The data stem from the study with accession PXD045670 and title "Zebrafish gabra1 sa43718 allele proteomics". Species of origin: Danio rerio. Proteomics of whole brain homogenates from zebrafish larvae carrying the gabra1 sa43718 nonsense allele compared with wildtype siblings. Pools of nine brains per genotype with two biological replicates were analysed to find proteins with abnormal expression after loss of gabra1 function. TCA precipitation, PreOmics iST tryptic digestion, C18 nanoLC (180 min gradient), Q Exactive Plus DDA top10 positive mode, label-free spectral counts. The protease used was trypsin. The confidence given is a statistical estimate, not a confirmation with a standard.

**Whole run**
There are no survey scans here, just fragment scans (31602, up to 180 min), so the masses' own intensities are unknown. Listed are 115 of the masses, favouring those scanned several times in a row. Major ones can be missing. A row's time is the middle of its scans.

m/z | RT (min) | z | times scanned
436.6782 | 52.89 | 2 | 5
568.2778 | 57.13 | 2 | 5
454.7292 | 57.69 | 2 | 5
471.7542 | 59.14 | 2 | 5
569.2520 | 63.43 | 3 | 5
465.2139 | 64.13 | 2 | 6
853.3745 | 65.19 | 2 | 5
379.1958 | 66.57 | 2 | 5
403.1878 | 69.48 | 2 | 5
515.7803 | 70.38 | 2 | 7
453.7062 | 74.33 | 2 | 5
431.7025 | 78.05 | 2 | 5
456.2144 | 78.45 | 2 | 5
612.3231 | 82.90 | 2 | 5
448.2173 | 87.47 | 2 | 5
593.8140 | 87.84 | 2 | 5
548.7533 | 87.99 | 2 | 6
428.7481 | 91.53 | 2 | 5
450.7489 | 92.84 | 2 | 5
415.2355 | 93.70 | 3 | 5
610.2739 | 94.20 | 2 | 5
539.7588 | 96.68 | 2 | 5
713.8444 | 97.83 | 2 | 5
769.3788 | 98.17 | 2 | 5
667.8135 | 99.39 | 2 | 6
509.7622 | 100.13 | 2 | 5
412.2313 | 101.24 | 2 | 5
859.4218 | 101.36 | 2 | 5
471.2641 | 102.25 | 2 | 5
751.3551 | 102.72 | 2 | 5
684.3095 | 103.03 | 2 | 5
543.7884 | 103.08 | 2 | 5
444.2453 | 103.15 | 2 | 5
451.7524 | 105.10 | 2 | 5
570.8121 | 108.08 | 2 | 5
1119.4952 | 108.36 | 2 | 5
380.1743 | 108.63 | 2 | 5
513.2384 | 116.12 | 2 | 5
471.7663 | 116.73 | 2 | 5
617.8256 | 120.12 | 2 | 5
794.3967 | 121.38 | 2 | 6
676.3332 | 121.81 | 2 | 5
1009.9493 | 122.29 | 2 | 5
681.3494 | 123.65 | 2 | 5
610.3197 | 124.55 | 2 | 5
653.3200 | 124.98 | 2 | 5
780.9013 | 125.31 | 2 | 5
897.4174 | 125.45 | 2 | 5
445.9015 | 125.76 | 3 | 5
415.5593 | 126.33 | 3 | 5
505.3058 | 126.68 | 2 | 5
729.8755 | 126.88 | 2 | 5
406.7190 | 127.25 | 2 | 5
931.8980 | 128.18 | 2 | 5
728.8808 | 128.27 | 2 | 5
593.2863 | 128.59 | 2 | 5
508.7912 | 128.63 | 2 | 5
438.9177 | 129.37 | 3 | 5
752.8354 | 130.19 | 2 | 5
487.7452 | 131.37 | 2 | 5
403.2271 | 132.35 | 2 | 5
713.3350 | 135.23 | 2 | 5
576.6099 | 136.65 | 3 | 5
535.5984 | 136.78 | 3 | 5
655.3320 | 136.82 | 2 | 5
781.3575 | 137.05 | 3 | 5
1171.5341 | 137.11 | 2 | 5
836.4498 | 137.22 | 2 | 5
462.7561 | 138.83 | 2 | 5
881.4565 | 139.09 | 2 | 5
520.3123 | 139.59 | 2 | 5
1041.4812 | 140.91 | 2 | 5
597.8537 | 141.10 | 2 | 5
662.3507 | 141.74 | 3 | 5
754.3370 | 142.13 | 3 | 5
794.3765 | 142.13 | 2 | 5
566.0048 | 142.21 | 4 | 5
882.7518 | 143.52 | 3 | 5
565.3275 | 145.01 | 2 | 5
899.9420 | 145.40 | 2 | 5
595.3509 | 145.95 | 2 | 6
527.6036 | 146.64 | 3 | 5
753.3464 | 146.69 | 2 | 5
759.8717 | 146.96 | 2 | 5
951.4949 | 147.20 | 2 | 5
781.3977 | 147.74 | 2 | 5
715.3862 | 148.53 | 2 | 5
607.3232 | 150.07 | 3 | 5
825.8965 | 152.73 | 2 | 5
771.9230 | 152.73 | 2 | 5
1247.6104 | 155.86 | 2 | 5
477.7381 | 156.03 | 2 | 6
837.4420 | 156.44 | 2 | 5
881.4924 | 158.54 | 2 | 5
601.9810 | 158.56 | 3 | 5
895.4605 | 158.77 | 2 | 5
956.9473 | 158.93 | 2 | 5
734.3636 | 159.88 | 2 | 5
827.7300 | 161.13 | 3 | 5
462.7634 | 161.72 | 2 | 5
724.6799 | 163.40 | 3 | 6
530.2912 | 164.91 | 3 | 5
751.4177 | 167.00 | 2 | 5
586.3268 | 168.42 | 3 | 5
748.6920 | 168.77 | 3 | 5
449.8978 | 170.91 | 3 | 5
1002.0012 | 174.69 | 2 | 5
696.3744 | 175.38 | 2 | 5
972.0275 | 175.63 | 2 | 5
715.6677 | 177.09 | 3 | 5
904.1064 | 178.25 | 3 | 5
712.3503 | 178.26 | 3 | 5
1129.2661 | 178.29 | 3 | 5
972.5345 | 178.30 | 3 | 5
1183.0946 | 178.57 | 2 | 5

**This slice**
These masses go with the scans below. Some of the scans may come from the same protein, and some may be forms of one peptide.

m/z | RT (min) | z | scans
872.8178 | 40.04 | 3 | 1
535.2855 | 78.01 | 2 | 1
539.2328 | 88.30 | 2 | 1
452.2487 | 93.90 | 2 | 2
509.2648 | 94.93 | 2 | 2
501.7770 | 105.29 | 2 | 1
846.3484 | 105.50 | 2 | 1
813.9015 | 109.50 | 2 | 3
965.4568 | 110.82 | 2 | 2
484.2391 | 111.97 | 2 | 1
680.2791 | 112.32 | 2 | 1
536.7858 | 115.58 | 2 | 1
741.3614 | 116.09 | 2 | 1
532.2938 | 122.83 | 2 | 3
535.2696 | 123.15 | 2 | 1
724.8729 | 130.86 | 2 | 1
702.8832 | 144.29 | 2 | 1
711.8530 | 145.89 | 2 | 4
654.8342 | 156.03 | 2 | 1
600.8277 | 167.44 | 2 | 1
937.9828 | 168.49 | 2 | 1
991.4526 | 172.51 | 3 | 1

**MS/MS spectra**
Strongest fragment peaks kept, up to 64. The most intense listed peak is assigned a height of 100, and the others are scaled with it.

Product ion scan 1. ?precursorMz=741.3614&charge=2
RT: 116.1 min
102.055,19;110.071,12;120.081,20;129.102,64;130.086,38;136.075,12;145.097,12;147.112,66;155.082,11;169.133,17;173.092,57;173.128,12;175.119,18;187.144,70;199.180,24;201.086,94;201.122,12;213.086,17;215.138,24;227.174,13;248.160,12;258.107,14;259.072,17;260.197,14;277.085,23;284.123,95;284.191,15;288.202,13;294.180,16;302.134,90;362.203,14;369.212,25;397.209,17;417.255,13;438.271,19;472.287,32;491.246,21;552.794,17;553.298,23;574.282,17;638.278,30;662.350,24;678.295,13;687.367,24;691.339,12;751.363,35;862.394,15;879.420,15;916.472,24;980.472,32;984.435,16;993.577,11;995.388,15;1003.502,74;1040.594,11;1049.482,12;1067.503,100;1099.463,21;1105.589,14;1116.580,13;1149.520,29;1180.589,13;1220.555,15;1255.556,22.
Putative IDs:
1. ILGVDSSYDDNRK, probability 0.90
Protein: UDP-glucose ceramide glucosyltransferase-like 1 (uggt2, E7F6G9)
Marked peaks: 129.10: y1-H2O+, 130.09: y1-NH3+, 136.08: Y immonium, 147.11: y1+, 199.18: a2+, 227.17: b2+, 417.26: y3+, 984.44: y8+, 1099.46: y9+, 1255.56: y11+

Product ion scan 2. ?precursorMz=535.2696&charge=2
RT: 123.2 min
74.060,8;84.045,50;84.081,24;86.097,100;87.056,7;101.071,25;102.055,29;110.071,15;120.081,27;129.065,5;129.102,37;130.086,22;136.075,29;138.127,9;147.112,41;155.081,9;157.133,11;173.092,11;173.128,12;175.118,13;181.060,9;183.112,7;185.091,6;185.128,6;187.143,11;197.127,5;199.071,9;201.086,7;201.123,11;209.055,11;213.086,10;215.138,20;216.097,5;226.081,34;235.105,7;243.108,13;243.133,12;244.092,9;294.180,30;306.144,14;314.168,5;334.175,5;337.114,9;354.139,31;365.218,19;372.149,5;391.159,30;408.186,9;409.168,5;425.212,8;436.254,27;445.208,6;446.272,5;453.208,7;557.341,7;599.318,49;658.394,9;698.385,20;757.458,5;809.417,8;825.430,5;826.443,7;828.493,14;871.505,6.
Putative IDs:
1. ENQVYAAFK, probability 0.99
Protein: Succinate--CoA ligase [GDP-forming] subunit beta, mitochondrial (suclg2, F1R7X5)
Marked peaks: 84.05: E-H2O immonium, 84.08: K-NH3 immonium, 87.06: N immonium, 101.07: Q immonium, 102.06: a1+, 120.08: F immonium, 129.10: y1-H2O+, 130.09: y1-NH3+, 136.08: Y immonium, 147.11: y1+, 216.10: a2+, 226.08: b2-H2O+, 244.09: b2+, 294.18: y2+, 306.14: int(YAA), 334.18: int(VYA), 354.14: b3-H2O+, 365.22: y3+, 372.15: b3+, 436.25: y4+, 453.21: b4-H2O+, 599.32: y5+, 698.39: y6+, 809.42: y7-NH3+, 826.44: y7+

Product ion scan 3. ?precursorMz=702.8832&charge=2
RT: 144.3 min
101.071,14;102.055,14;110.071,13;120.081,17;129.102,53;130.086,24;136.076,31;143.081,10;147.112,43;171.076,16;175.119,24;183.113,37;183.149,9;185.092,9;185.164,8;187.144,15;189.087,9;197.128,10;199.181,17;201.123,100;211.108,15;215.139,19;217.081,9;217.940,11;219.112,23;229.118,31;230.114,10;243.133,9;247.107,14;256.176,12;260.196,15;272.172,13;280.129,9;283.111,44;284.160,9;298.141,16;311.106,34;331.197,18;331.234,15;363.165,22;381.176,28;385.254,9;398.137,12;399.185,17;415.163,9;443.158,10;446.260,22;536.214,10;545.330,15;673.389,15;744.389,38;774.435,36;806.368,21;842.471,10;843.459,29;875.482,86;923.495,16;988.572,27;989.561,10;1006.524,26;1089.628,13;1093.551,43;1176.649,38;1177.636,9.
Putative IDs:
1. EVSTLTTQVDALK, probability 0.99
Protein: CAP-Gly domain-containing linker protein 2 isoform X1 (clip2, A0A8M9Q4W2)
Marked peaks: 101.07: Q immonium, 102.06: a1+, 129.10: y1-H2O+, 130.09: y1-NH3+, 147.11: y1+, 201.12: a2+, 211.11: b2-H2O+, 229.12: b2+, 260.20: y2+, 298.14: b3-H2O+, 331.23: y3+, 399.19: b4-H2O+, 446.26: y4+, 545.33: y5+, 673.39: y6+, 774.44: y7+, 875.48: y8+, 988.57: y9+, 1176.65: y11+
Probable second peptide in the scan: M(+15.99)YSYVTEELPR [z=2] - 175.12: y1+, 272.17: y2+, 311.11: b2+, 385.25: y3+, 398.14: b3+, 744.39: y6+, 843.46: y7+, 1006.52: y8+, 1093.55: y9+

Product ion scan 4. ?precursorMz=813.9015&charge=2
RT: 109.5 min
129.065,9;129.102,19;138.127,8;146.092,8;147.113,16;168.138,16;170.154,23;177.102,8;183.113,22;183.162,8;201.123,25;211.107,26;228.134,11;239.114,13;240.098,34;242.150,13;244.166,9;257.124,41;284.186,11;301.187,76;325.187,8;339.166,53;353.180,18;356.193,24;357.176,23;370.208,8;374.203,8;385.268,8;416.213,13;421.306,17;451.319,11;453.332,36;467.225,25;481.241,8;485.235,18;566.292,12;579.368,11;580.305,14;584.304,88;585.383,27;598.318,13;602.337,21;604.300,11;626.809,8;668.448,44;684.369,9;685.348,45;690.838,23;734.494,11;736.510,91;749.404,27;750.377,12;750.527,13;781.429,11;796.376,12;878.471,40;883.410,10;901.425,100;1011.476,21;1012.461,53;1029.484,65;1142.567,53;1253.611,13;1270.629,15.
Putative IDs:
1. EVQQLQSETPADGPK, probability 0.99
Protein: NADH dehydrogenase [ubiquinone] 1 beta subcomplex subunit 9 (ndufb9, Q567Y4)
Marked peaks: 129.10: y1-H2O+, 147.11: y1+, 201.12: a2+, 211.11: b2-H2O+, 228.13: int(VQ), 242.15: int(QL), 244.17: y2+, 257.12: int(QQ), 301.19: y3+, 339.17: b3-H2O+, 356.19: int(VQQ), 357.18: b3+, 370.21: int(QQL), 416.21: y4+, 467.23: b4-H2O+, 485.24: b4+, 566.29: y6-H2O+, 580.31: b5-H2O+, 584.30: y6+, 598.32: b5+, 626.81: y12-H2O++, 685.35: y7+, 690.84: y13-H2O++, 796.38: b7-NH3+, 883.41: y9-H2O+, 901.43: y9+, 1011.48: y10-H2O+, 1012.46: y10-NH3+, 1029.48: y10+, 1142.57: y11+, 1270.63: y12+

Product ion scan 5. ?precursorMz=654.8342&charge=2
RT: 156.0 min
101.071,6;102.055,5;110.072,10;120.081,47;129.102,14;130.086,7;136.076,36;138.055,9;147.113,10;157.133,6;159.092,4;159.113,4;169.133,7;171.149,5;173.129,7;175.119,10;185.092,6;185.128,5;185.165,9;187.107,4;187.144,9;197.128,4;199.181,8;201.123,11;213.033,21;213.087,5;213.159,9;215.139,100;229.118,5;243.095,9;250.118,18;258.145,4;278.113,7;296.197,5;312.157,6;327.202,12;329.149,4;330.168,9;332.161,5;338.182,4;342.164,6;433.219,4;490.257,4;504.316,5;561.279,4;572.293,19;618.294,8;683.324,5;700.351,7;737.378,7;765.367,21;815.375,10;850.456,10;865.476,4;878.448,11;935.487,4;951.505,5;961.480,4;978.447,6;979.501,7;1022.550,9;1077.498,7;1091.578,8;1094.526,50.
Putative IDs:
1. RFEQGFITDPV, probability 0.99
Protein: Inosine-5'-monophosphate dehydrogenase 1b (impdh1b, Q5RGV1)
Marked peaks: 101.07: Q immonium, 102.06: E immonium, 120.08: F immonium, 185.09: int(DP-CO), 197.13: y2-H2O+, 213.09: int(DP), 215.14: y2+, 312.16: y3-H2O+, 330.17: y3+, 433.22: b3+, 490.26: b8++, 561.28: b4+, 618.29: b5+, 737.38: a6+, 765.37: b6+, 850.46: a7+, 878.45: b7+, 951.51: a8+, 961.48: b8-H2O+, 979.50: b8+, 1077.50: b9-NH3+, 1094.53: b9+

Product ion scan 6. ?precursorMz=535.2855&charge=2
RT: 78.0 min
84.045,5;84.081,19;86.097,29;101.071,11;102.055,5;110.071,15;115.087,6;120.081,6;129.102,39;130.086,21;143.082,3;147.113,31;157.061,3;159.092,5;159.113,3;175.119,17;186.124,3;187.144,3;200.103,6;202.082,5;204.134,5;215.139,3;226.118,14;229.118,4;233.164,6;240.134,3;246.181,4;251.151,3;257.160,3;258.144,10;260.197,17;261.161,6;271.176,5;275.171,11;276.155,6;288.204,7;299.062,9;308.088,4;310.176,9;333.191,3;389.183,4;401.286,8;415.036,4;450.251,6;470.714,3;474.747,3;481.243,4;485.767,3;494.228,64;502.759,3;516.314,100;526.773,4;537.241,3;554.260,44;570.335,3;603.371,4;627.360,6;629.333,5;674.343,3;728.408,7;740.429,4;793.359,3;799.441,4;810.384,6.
Putative IDs:
1. SNQHTLEIK, probability 0.99
Protein: CAP-Gly domain-containing linker protein 2 isoform X1 (clip2, A0A8M9Q4W2)
Marked peaks: 84.05: E-H2O immonium, 84.08: K-NH3 immonium, 86.10: L/I immonium, 101.07: Q immonium, 102.06: E immonium, 110.07: H immonium, 129.10: y1-H2O+, 130.09: y1-NH3+, 147.11: y1+, 202.08: b2+, 260.20: y2+, 481.24: int(HTLE), 526.77: prec-NH3++, 603.37: y5+, 740.43: y6+

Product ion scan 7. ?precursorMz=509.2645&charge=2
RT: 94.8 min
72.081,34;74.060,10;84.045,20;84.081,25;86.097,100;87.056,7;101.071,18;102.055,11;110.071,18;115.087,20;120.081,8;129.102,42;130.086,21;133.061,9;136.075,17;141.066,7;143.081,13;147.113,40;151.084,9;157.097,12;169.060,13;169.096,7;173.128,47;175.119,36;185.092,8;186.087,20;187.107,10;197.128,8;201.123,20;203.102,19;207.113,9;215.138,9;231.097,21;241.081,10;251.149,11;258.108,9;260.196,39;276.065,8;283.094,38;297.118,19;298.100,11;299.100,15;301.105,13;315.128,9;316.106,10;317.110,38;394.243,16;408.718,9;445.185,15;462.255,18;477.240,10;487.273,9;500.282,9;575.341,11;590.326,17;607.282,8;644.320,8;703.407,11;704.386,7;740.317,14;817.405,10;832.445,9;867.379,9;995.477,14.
Putative IDs:
1. QGQEISDLK, probability 0.99
Protein: CAP-Gly domain-containing linker protein 2 isoform X1 (clip2, A0A8M9Q4W2)
Marked peaks: 84.05: E-H2O immonium, 84.08: K-NH3 immonium, 86.10: L/I immonium, 101.07: a1+, 102.06: E immonium, 129.10: y1-H2O+, 130.09: y1-NH3+, 147.11: y1+, 169.06: b2-NH3+, 186.09: b2+, 260.20: y2+, 297.12: b3-NH3+, 315.13: int(GQE), 462.26: y4+, 575.34: y5+, 704.39: y6+, 740.32: b7-H2O+, 832.45: y7+

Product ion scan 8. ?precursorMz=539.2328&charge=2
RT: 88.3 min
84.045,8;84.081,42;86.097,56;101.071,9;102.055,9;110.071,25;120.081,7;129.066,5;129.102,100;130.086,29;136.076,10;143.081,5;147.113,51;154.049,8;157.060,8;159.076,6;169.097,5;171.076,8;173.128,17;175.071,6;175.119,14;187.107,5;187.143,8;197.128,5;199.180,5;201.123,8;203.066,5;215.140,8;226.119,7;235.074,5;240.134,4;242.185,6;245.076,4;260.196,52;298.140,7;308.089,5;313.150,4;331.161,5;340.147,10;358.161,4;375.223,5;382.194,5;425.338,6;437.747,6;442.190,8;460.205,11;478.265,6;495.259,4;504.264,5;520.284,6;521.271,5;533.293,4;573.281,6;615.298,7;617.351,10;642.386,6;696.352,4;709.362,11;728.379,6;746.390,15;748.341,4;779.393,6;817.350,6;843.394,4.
Putative IDs:
1. SM(+15.99)M(+15.99)YSGELK, probability 0.99
Protein: Inosine-5'-monophosphate dehydrogenase 1b (impdh1b, Q5RGV1) (or a close relative)
Marked peaks: 84.05: E-H2O immonium, 84.08: K-NH3 immonium, 86.10: L/I immonium, 102.06: E immonium, 129.10: y1-H2O+, 130.09: y1-NH3+, 136.08: Y immonium, 147.11: y1+, 171.08: b2-CH4SO+, 235.07: b2+, 242.19: y2-H2O+, 260.20: y2+, 533.29: y5+, 696.35: y6+, 779.39: y7-CH4SO+, 843.39: y7+
Probable second peptide in the scan: SDKEIEDLK [z=2] - 203.07: b2+, 331.16: b3+, 375.22: y3+, 460.21: b4+, 504.26: y4+, 617.35: y5+, 746.39: y6+

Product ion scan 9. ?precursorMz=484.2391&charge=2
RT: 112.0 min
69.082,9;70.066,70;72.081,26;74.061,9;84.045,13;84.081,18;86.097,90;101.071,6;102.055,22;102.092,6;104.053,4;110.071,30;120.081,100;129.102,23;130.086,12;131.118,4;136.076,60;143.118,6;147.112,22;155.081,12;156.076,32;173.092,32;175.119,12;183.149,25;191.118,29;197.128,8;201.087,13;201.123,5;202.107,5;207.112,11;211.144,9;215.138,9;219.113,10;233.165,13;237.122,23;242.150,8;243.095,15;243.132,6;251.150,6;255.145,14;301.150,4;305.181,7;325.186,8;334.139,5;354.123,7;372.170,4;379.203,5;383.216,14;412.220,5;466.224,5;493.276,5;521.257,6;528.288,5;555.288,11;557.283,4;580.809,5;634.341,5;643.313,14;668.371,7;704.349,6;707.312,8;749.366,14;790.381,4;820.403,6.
Putative IDs:
1. FADLTDSAK, probability 0.99
Protein: Peripherin (prph, Q502Q7)
Marked peaks: 74.06: T immonium, 84.08: K-NH3 immonium, 86.10: L/I immonium, 120.08: F immonium, 129.10: y1-H2O+, 130.09: y1-NH3+, 147.11: y1+, 191.12: a2+, 201.12: y2-NH3+, 219.11: b2+, 305.18: y3+, 334.14: b3+, 521.26: y5+, 634.34: y6+, 749.37: y7+, 820.40: y8+

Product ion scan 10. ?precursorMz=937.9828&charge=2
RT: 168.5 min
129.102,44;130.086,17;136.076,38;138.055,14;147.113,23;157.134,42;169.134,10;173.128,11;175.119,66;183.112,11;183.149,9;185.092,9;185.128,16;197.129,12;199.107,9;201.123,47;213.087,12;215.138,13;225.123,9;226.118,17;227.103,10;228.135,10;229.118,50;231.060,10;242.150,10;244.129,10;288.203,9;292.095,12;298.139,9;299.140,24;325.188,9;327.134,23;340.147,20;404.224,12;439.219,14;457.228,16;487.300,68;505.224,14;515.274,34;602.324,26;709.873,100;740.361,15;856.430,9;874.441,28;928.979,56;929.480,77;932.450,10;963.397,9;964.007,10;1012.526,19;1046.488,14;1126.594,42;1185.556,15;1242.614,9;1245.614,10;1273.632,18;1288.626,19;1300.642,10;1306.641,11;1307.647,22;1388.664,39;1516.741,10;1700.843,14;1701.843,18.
Putative IDs:
1. EVIDIFEGVRDDQALR, probability 0.99
Protein: Succinate--CoA ligase [GDP-forming] subunit beta, mitochondrial (suclg2, F1R7X5)
Marked peaks: 157.13: int(AL-CO), 175.12: y1+, 185.13: int(AL), 201.12: a2+, 229.12: b2+, 231.06: int(DD), 288.20: y2+, 439.22: b4-H2O+, 457.23: b4+, 487.30: y4+, 515.27: y9++, 602.32: y5+, 709.87: y12++, 856.43: y7-NH3+, 928.98: prec-H2O++, 929.48: prec-H2O++ M+1, 1273.63: b11+, 1288.63: y11-NH3+, 1388.66: b12+, 1700.84: b15+, 1701.84: b15+ M+1

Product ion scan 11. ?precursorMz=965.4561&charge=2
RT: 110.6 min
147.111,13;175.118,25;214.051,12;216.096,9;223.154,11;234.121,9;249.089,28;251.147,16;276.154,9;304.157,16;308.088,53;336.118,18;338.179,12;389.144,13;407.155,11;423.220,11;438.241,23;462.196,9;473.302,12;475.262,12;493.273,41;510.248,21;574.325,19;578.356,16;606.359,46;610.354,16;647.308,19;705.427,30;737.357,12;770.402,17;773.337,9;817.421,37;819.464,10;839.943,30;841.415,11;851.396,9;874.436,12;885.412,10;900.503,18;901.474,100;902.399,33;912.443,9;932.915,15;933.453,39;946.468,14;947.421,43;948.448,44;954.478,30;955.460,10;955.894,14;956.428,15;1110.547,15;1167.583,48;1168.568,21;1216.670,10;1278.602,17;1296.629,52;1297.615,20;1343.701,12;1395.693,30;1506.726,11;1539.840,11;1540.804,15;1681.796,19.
Putative IDs:
1. TM(+15.99)SAQVEGGVHGLHSFEK, probability 0.99
Protein: Inosine-5'-monophosphate dehydrogenase 1b (impdh1b, Q5RGV1)
Marked peaks: 147.11: y1+, 249.09: b2+, 276.15: y2+, 336.12: b3+, 338.18: int(LHS), 389.14: b4-H2O+, 407.16: b4+, 423.22: y3+, 510.25: y4+, 647.31: y5+, 817.42: y7+, 841.42: y16++, 933.45: prec-CH4SO++, 954.48: y8+, 1110.55: y10+, 1167.58: y11+, 1278.60: y12-H2O+, 1296.63: y12+, 1395.69: y13+, 1506.73: y14-NH3+, 1681.80: y16+

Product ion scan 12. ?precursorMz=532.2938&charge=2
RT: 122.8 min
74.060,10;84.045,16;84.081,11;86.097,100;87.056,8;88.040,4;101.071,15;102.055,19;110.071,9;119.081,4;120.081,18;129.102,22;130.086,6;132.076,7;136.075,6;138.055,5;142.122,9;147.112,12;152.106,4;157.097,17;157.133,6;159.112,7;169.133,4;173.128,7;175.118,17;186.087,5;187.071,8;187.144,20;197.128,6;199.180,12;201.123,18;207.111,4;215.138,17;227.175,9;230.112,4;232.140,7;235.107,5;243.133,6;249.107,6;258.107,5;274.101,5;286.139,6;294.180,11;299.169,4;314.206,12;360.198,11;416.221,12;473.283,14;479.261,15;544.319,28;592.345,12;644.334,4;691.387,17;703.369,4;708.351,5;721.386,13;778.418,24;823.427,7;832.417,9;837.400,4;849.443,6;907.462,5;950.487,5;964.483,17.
Putative IDs:
1. LTQELGQFK, probability 0.99
Protein: Peripherin (prph, Q502Q7)
Marked peaks: 74.06: T immonium, 84.05: E-H2O immonium, 84.08: K-NH3 immonium, 86.10: L/I immonium, 101.07: Q immonium, 102.06: E immonium, 120.08: F immonium, 129.10: y1-H2O+, 130.09: y1-NH3+, 147.11: y1+, 187.14: a2+, 197.13: b2-H2O+, 215.14: b2+, 294.18: y2+, 299.17: int(LGQ), 416.22: y7-H2O++, 479.26: y4+, 592.35: y5+, 703.37: y6-H2O+, 721.39: y6+, 832.42: y7-NH3+, 849.44: y7+, 950.49: y8+
Probable second peptide in the scan: VGESFALQGR [z=2] - 157.10: b2+, 175.12: y1+, 232.14: y2+, 286.14: b3+, 360.20: y3+, 473.28: y4+, 544.32: y5+, 691.39: y6+, 778.42: y7+, 907.46: y8+, 964.48: y9+

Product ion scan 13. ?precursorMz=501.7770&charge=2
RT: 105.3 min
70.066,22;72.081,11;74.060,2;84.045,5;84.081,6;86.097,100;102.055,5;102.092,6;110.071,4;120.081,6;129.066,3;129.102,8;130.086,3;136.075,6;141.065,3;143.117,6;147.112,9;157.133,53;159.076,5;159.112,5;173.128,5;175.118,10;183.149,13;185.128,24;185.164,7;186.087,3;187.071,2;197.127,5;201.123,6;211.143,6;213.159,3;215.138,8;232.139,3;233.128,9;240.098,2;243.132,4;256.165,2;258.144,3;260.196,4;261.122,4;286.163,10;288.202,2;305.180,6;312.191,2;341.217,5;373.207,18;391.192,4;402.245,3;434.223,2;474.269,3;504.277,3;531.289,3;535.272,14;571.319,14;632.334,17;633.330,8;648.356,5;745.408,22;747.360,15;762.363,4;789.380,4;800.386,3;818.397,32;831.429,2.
Putative IDs:
1. SGIPITETGK, probability 0.99
Protein: Inosine-5'-monophosphate dehydrogenase 1b (impdh1b, Q5RGV1)
Marked peaks: 70.07: P immonium, 74.06: T immonium, 84.05: E-H2O immonium, 84.08: K-NH3 immonium, 86.10: L/I immonium, 102.06: E immonium, 129.10: y1-H2O+, 130.09: y1-NH3+, 147.11: y1+, 258.14: b3+, 305.18: y3+, 312.19: int(PIT), 373.21: y7++, 434.22: y4+, 535.27: y5+, 648.36: y6+, 745.41: y7+

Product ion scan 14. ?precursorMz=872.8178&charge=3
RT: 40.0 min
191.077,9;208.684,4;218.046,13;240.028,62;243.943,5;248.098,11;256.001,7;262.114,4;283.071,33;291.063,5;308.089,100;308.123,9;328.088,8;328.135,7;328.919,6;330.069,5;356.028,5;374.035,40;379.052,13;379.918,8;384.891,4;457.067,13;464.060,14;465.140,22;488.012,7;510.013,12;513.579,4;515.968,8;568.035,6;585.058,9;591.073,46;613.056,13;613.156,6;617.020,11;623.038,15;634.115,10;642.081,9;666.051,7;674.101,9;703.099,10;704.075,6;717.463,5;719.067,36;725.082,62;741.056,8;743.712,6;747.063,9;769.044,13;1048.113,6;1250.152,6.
Putative IDs: no confident match

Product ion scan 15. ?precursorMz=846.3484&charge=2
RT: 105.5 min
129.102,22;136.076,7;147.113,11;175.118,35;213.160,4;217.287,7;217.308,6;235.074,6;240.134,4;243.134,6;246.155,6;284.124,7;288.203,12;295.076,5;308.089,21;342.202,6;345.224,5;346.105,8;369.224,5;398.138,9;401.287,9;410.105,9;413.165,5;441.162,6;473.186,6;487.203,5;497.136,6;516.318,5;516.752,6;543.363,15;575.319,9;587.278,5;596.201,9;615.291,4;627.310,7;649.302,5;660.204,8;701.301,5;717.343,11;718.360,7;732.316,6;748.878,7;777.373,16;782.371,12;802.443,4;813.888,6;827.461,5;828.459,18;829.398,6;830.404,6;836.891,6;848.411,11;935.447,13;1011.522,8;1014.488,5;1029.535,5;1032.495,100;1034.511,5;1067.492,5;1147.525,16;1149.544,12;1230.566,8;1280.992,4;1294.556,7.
Putative IDs:
1. YSM(+15.99)M(+15.99)DPSASDTEVAR, probability 0.99
Protein: CAP-Gly domain-containing linker protein 2 isoform X1 (clip2, A0A8M9Q4W2)
Marked peaks: 136.08: Y immonium, 175.12: y1+, 235.07: int(SM(+15.99)), 246.16: y2+, 295.08: int(M(+15.99)M(+15.99)), 345.22: y3+, 398.14: b3+, 410.11: int(M(+15.99)M(+15.99)D), 497.14: int(SM(+15.99)M(+15.99)D), 516.75: y10++, 575.32: y5+, 596.20: b5-CH4SO+, 660.20: b5+, 777.37: y7+, 830.40: y8-H2O+, 848.41: y8+, 935.45: y9+, 1014.49: y10-H2O+, 1032.50: y10+, 1147.53: y11+, 1230.57: y12-CH4SO+, 1294.56: y12+

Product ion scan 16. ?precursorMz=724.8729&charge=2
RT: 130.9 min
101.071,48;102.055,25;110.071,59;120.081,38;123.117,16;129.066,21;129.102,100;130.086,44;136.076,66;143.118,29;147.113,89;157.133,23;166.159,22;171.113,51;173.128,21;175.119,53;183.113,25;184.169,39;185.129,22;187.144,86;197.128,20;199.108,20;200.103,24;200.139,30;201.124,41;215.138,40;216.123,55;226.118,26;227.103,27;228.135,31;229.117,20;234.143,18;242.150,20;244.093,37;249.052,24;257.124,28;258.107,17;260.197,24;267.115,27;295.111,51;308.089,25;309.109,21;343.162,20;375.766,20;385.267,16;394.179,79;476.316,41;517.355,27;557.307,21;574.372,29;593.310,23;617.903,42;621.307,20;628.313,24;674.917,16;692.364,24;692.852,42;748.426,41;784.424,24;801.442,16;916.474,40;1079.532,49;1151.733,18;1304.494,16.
Putative IDs:
1. IGAQYDQEGNLIK, probability 0.99
Protein: Coiled-coil domain-containing protein 93 (ccdc93, A0A8M3B5S9)
Marked peaks: 101.07: Q immonium, 102.06: E immonium, 129.10: y1-H2O+, 130.09: y1-NH3+, 136.08: Y immonium, 143.12: a2+, 147.11: y1+, 171.11: b2+, 242.15: b3+, 257.12: int(GAQ), 260.20: y2+, 784.42: y7-NH3+, 801.44: y7+, 916.47: y8+, 1079.53: y9+

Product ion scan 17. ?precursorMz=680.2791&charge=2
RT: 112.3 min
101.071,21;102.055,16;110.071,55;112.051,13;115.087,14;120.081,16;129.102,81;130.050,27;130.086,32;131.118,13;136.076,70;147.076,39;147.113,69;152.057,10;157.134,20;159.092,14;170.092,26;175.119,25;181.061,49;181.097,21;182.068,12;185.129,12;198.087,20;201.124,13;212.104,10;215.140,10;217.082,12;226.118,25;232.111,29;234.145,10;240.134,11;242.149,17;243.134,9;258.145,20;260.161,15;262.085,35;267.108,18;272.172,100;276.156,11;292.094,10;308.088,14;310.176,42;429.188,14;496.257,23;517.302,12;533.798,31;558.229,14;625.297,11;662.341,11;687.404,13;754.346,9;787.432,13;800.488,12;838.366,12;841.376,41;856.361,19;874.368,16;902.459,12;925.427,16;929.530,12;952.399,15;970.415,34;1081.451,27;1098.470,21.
Putative IDs:
1. NM(+15.99)QESEEWYK, probability 0.99
Protein: Peripherin (prph, Q502Q7)
Marked peaks: 101.07: Q immonium, 102.06: E immonium, 129.10: y1-H2O+, 130.09: y1-NH3+, 136.08: Y immonium, 147.11: y1+, 159.09: W immonium, 198.09: b2-CH4SO+, 262.09: b2+, 310.18: y2+, 496.26: y3+, 625.30: y4+, 754.35: y5+, 841.38: y6+, 952.40: y7-H2O+, 970.42: y7+, 1081.45: y8-NH3+, 1098.47: y8+

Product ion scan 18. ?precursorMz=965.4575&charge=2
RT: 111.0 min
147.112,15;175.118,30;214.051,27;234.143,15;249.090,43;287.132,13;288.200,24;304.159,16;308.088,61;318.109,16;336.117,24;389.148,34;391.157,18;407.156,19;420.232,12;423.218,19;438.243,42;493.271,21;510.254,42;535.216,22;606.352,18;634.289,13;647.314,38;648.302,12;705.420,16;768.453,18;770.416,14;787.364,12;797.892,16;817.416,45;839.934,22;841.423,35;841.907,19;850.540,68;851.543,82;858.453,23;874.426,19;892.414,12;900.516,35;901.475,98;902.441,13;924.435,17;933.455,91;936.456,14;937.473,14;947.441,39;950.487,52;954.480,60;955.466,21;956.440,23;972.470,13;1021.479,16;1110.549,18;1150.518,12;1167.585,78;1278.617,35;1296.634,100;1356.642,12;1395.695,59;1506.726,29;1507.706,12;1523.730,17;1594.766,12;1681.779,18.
Same precursor as scan 11 and at about the same time. Recurring here: scan 11's y5+, y7+, y8+, y10+, y11+, y12+, y13+ and y16++.
Putative IDs:
1. TM(+15.99)SAQVEGGVHGLHSFEK, probability 0.99
Protein: Inosine-5'-monophosphate dehydrogenase 1b (impdh1b, Q5RGV1)
Marked peaks: 147.11: y1+, 249.09: b2+, 287.13: int(SAQ), 318.11: b3-H2O+, 336.12: b3+, 389.15: b4-H2O+, 407.16: b4+, 423.22: y3+, 510.25: y4+, 535.22: b5+, 634.29: b6+, 647.31: y5+, 797.89: y15++, 817.42: y7+, 841.42: y16++, 892.41: b17++, 933.46: prec-CH4SO++, 936.46: y8-H2O+, 954.48: y8+, 956.44: prec-H2O++, 1110.55: y10+, 1167.59: y11+, 1278.62: y12-H2O+, 1296.63: y12+, 1395.70: y13+, 1506.73: y14-NH3+, 1507.71: b15+, 1523.73: y14+, 1594.77: y15+

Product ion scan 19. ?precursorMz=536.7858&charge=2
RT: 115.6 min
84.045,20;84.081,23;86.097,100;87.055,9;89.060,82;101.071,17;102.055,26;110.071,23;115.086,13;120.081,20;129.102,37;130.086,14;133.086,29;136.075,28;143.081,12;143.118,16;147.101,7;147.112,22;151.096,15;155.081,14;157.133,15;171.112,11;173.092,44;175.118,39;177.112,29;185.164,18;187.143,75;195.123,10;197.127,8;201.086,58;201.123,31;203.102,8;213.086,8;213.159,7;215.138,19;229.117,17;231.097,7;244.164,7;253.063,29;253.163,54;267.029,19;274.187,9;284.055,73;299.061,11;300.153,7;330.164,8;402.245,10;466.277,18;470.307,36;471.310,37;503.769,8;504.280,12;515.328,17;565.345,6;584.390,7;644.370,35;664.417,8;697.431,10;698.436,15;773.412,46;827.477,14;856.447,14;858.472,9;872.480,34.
Putative IDs:
1. AEVEELQVR, probability 0.99
Protein: CAP-Gly domain-containing linker protein 2 isoform X1 (clip2, A0A8M9Q4W2)
Marked peaks: 84.05: E-H2O immonium, 86.10: L/I immonium, 101.07: Q immonium, 102.06: E immonium, 173.09: a2+, 175.12: y1+, 201.09: b2+, 274.19: y2+, 300.15: b3+, 402.25: y3+, 515.33: y4+, 644.37: y5+, 773.41: y6+, 872.48: y7+

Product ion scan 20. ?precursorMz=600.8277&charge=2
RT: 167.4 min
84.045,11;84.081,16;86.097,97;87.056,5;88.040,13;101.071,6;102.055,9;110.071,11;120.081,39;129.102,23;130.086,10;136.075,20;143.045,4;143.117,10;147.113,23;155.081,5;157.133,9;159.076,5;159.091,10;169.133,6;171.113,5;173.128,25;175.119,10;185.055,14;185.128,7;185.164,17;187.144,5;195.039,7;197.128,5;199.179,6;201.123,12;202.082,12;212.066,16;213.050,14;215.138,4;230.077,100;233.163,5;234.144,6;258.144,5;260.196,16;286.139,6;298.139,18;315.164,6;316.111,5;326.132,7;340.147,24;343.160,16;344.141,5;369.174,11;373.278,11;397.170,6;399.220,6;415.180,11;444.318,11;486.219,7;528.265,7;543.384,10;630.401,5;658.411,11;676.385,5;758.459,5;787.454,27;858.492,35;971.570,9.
Putative IDs:
1. DNLAEDVALLK, probability 0.99
Protein: Peripherin (prph, Q502Q7)
Marked peaks: 84.05: E-H2O immonium, 84.08: K-NH3 immonium, 86.10: L/I immonium, 87.06: N immonium, 88.04: a1+, 102.06: E immonium, 129.10: y1-H2O+, 130.09: y1-NH3+, 143.12: int(VA-CO), 147.11: y1+, 157.13: int(LA-CO), 171.11: int(VA), 185.13: int(LA), 202.08: a2+, 212.07: b2-H2O+, 213.05: b2-NH3+, 230.08: b2+, 260.20: y2+, 286.14: int(DVA), 315.16: a3+, 316.11: int(AED), 326.13: b3-NH3+, 343.16: b3+, 344.14: int(EDV), 373.28: y3+, 397.17: b4-NH3+, 399.22: int(DVAL), 415.18: int(AEDV), 444.32: y4+, 543.38: y5+, 658.41: y6+, 787.45: y7+, 858.49: y8+, 971.57: y9+

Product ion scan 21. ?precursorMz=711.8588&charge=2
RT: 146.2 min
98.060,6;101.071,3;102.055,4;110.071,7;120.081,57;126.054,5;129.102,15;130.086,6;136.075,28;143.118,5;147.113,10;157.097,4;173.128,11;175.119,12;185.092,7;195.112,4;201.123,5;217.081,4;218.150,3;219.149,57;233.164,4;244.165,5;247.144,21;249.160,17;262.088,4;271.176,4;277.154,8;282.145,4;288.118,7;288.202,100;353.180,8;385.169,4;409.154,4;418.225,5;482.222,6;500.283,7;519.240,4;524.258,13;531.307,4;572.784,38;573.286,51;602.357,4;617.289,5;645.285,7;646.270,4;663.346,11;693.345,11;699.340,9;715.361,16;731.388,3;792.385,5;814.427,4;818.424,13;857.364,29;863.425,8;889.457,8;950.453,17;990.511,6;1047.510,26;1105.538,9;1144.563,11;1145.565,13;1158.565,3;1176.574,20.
Putative IDs:
1. FVADTASEALEAAK, probability 0.99
Protein: Succinate--CoA ligase [GDP-forming] subunit beta, mitochondrial (suclg2, F1R7X5)
Marked peaks: 102.06: E immonium, 120.08: F immonium, 129.10: y1-H2O+, 130.09: y1-NH3+, 147.11: y1+, 201.12: y2-NH3+, 218.15: y2+, 219.15: a2+, 247.14: b2+, 271.18: y3-H2O+, 288.12: int(ADT), 418.23: y4+, 531.31: y5+, 602.36: y6+, 731.39: y7+, 818.42: y8+, 889.46: y9+, 990.51: y10+, 1105.54: y11+, 1158.57: y12-H2O+, 1176.57: y12+

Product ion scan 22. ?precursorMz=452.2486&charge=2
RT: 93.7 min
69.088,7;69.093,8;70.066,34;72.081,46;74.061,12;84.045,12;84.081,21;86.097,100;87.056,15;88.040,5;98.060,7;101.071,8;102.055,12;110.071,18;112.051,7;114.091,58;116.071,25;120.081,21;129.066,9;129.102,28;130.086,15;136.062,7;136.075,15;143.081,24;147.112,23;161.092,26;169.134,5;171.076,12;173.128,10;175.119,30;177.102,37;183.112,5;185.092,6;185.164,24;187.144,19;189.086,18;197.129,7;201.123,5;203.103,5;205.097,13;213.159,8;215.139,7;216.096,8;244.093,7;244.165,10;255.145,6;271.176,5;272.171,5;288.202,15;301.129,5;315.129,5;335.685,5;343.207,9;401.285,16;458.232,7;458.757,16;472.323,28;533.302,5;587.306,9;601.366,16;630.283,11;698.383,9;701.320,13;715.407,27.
Putative IDs:
1. STNEALLR, probability 0.99
Protein: Peripherin (prph, Q502Q7)
Marked peaks: 74.06: T immonium, 84.05: E-H2O immonium, 86.10: L/I immonium, 87.06: N immonium, 102.06: E immonium, 161.09: a2+, 171.08: b2-H2O+, 175.12: y1+, 189.09: b2+, 271.18: y2-NH3+, 288.20: y2+, 315.13: int(NEA), 401.29: y3+, 472.32: y4+, 601.37: y5+, 698.38: y6-NH3+, 715.41: y6+

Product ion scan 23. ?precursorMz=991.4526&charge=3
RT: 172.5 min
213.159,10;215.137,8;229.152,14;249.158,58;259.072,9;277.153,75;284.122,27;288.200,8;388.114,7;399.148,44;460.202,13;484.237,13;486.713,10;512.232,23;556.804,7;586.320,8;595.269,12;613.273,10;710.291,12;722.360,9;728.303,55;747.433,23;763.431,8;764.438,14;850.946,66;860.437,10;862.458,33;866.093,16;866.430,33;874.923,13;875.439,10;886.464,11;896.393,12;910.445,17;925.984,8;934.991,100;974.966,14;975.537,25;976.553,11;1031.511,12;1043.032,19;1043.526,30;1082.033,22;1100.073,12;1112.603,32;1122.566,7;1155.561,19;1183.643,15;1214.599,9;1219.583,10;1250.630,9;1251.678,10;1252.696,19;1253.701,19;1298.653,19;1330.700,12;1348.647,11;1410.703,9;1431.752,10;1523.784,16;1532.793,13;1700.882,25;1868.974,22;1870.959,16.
Putative IDs:
1. EM(+15.99)EEQFTLEAGNYQDAVGRLEEEIR, probability 0.90
Protein: Peripherin (prph, Q502Q7)
Marked peaks: 259.07: b2-H2O+, 288.20: y2+, 388.11: b3-H2O+, 586.32: y10++, 874.92: y15++, 910.45: y16++, 974.97: y17++, 1031.51: y18++, 1082.03: y19++, 1155.56: y20++, 1219.58: y21++, 1348.65: y23++

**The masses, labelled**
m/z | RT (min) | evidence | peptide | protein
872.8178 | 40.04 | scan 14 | no label | -
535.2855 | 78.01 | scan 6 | SNQHTLEIK | clip2
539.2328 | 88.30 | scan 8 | SM(+15.99)M(+15.99)YSGELK | impdh1b (or a close relative)
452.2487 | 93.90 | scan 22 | STNEALLR | prph
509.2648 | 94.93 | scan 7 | QGQEISDLK | clip2
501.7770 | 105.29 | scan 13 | SGIPITETGK | impdh1b
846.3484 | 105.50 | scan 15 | YSM(+15.99)M(+15.99)DPSASDTEVAR | clip2
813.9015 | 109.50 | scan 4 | EVQQLQSETPADGPK | ndufb9
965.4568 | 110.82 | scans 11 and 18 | TM(+15.99)SAQVEGGVHGLHSFEK | impdh1b
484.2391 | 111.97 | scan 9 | FADLTDSAK | prph
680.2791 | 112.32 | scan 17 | NM(+15.99)QESEEWYK | prph
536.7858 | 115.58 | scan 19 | AEVEELQVR | clip2
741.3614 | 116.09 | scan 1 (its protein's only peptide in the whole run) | ILGVDSSYDDNRK | uggt2 (rests on one peptide)
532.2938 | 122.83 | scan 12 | LTQELGQFK | prph
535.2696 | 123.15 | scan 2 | ENQVYAAFK | suclg2
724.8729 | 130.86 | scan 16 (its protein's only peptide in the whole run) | IGAQYDQEGNLIK | ccdc93 (rests on one peptide)
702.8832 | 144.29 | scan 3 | EVSTLTTQVDALK | clip2
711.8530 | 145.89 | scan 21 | FVADTASEALEAAK | suclg2
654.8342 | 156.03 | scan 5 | RFEQGFITDPV | impdh1b
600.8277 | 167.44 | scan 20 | DNLAEDVALLK | prph
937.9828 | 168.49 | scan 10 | EVIDIFEGVRDDQALR | suclg2
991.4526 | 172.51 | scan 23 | EM(+15.99)EEQFTLEAGNYQDAVGRLEEEIR | prph

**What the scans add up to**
- Scans 2, 10 and 21: 3 peptides of Succinate--CoA ligase [GDP-forming] subunit beta, mitochondrial (suclg2, F1R7X5). These scans cover residues 60-73, 191-206 and 339-347 of its 432 residues.
- Scans 3, 6, 7, 15 and 19: 5 peptides of CAP-Gly domain-containing linker protein 2 isoform X1 (clip2, A0A8M9Q4W2). These scans cover residues 501-509, 578-586, 708-716, 832-844 and 966-980 of its 1041 residues.
- Scans 5, 8, 11, 13 and 18: 4 peptides of Inosine-5'-monophosphate dehydrogenase 1b (impdh1b, Q5RGV1). These scans cover residues 109-119, 140-149, 481-489 and 494-511 of its 514 residues. 1 of the peptides could also come from a close relative.
- Scans 9, 12, 17, 20, 22 and 23: 6 peptides of Peripherin (prph, Q502Q7). These scans cover residues 101-109, 149-159, 258-267, 270-278, 310-317 and 321-345 of its 442 residues.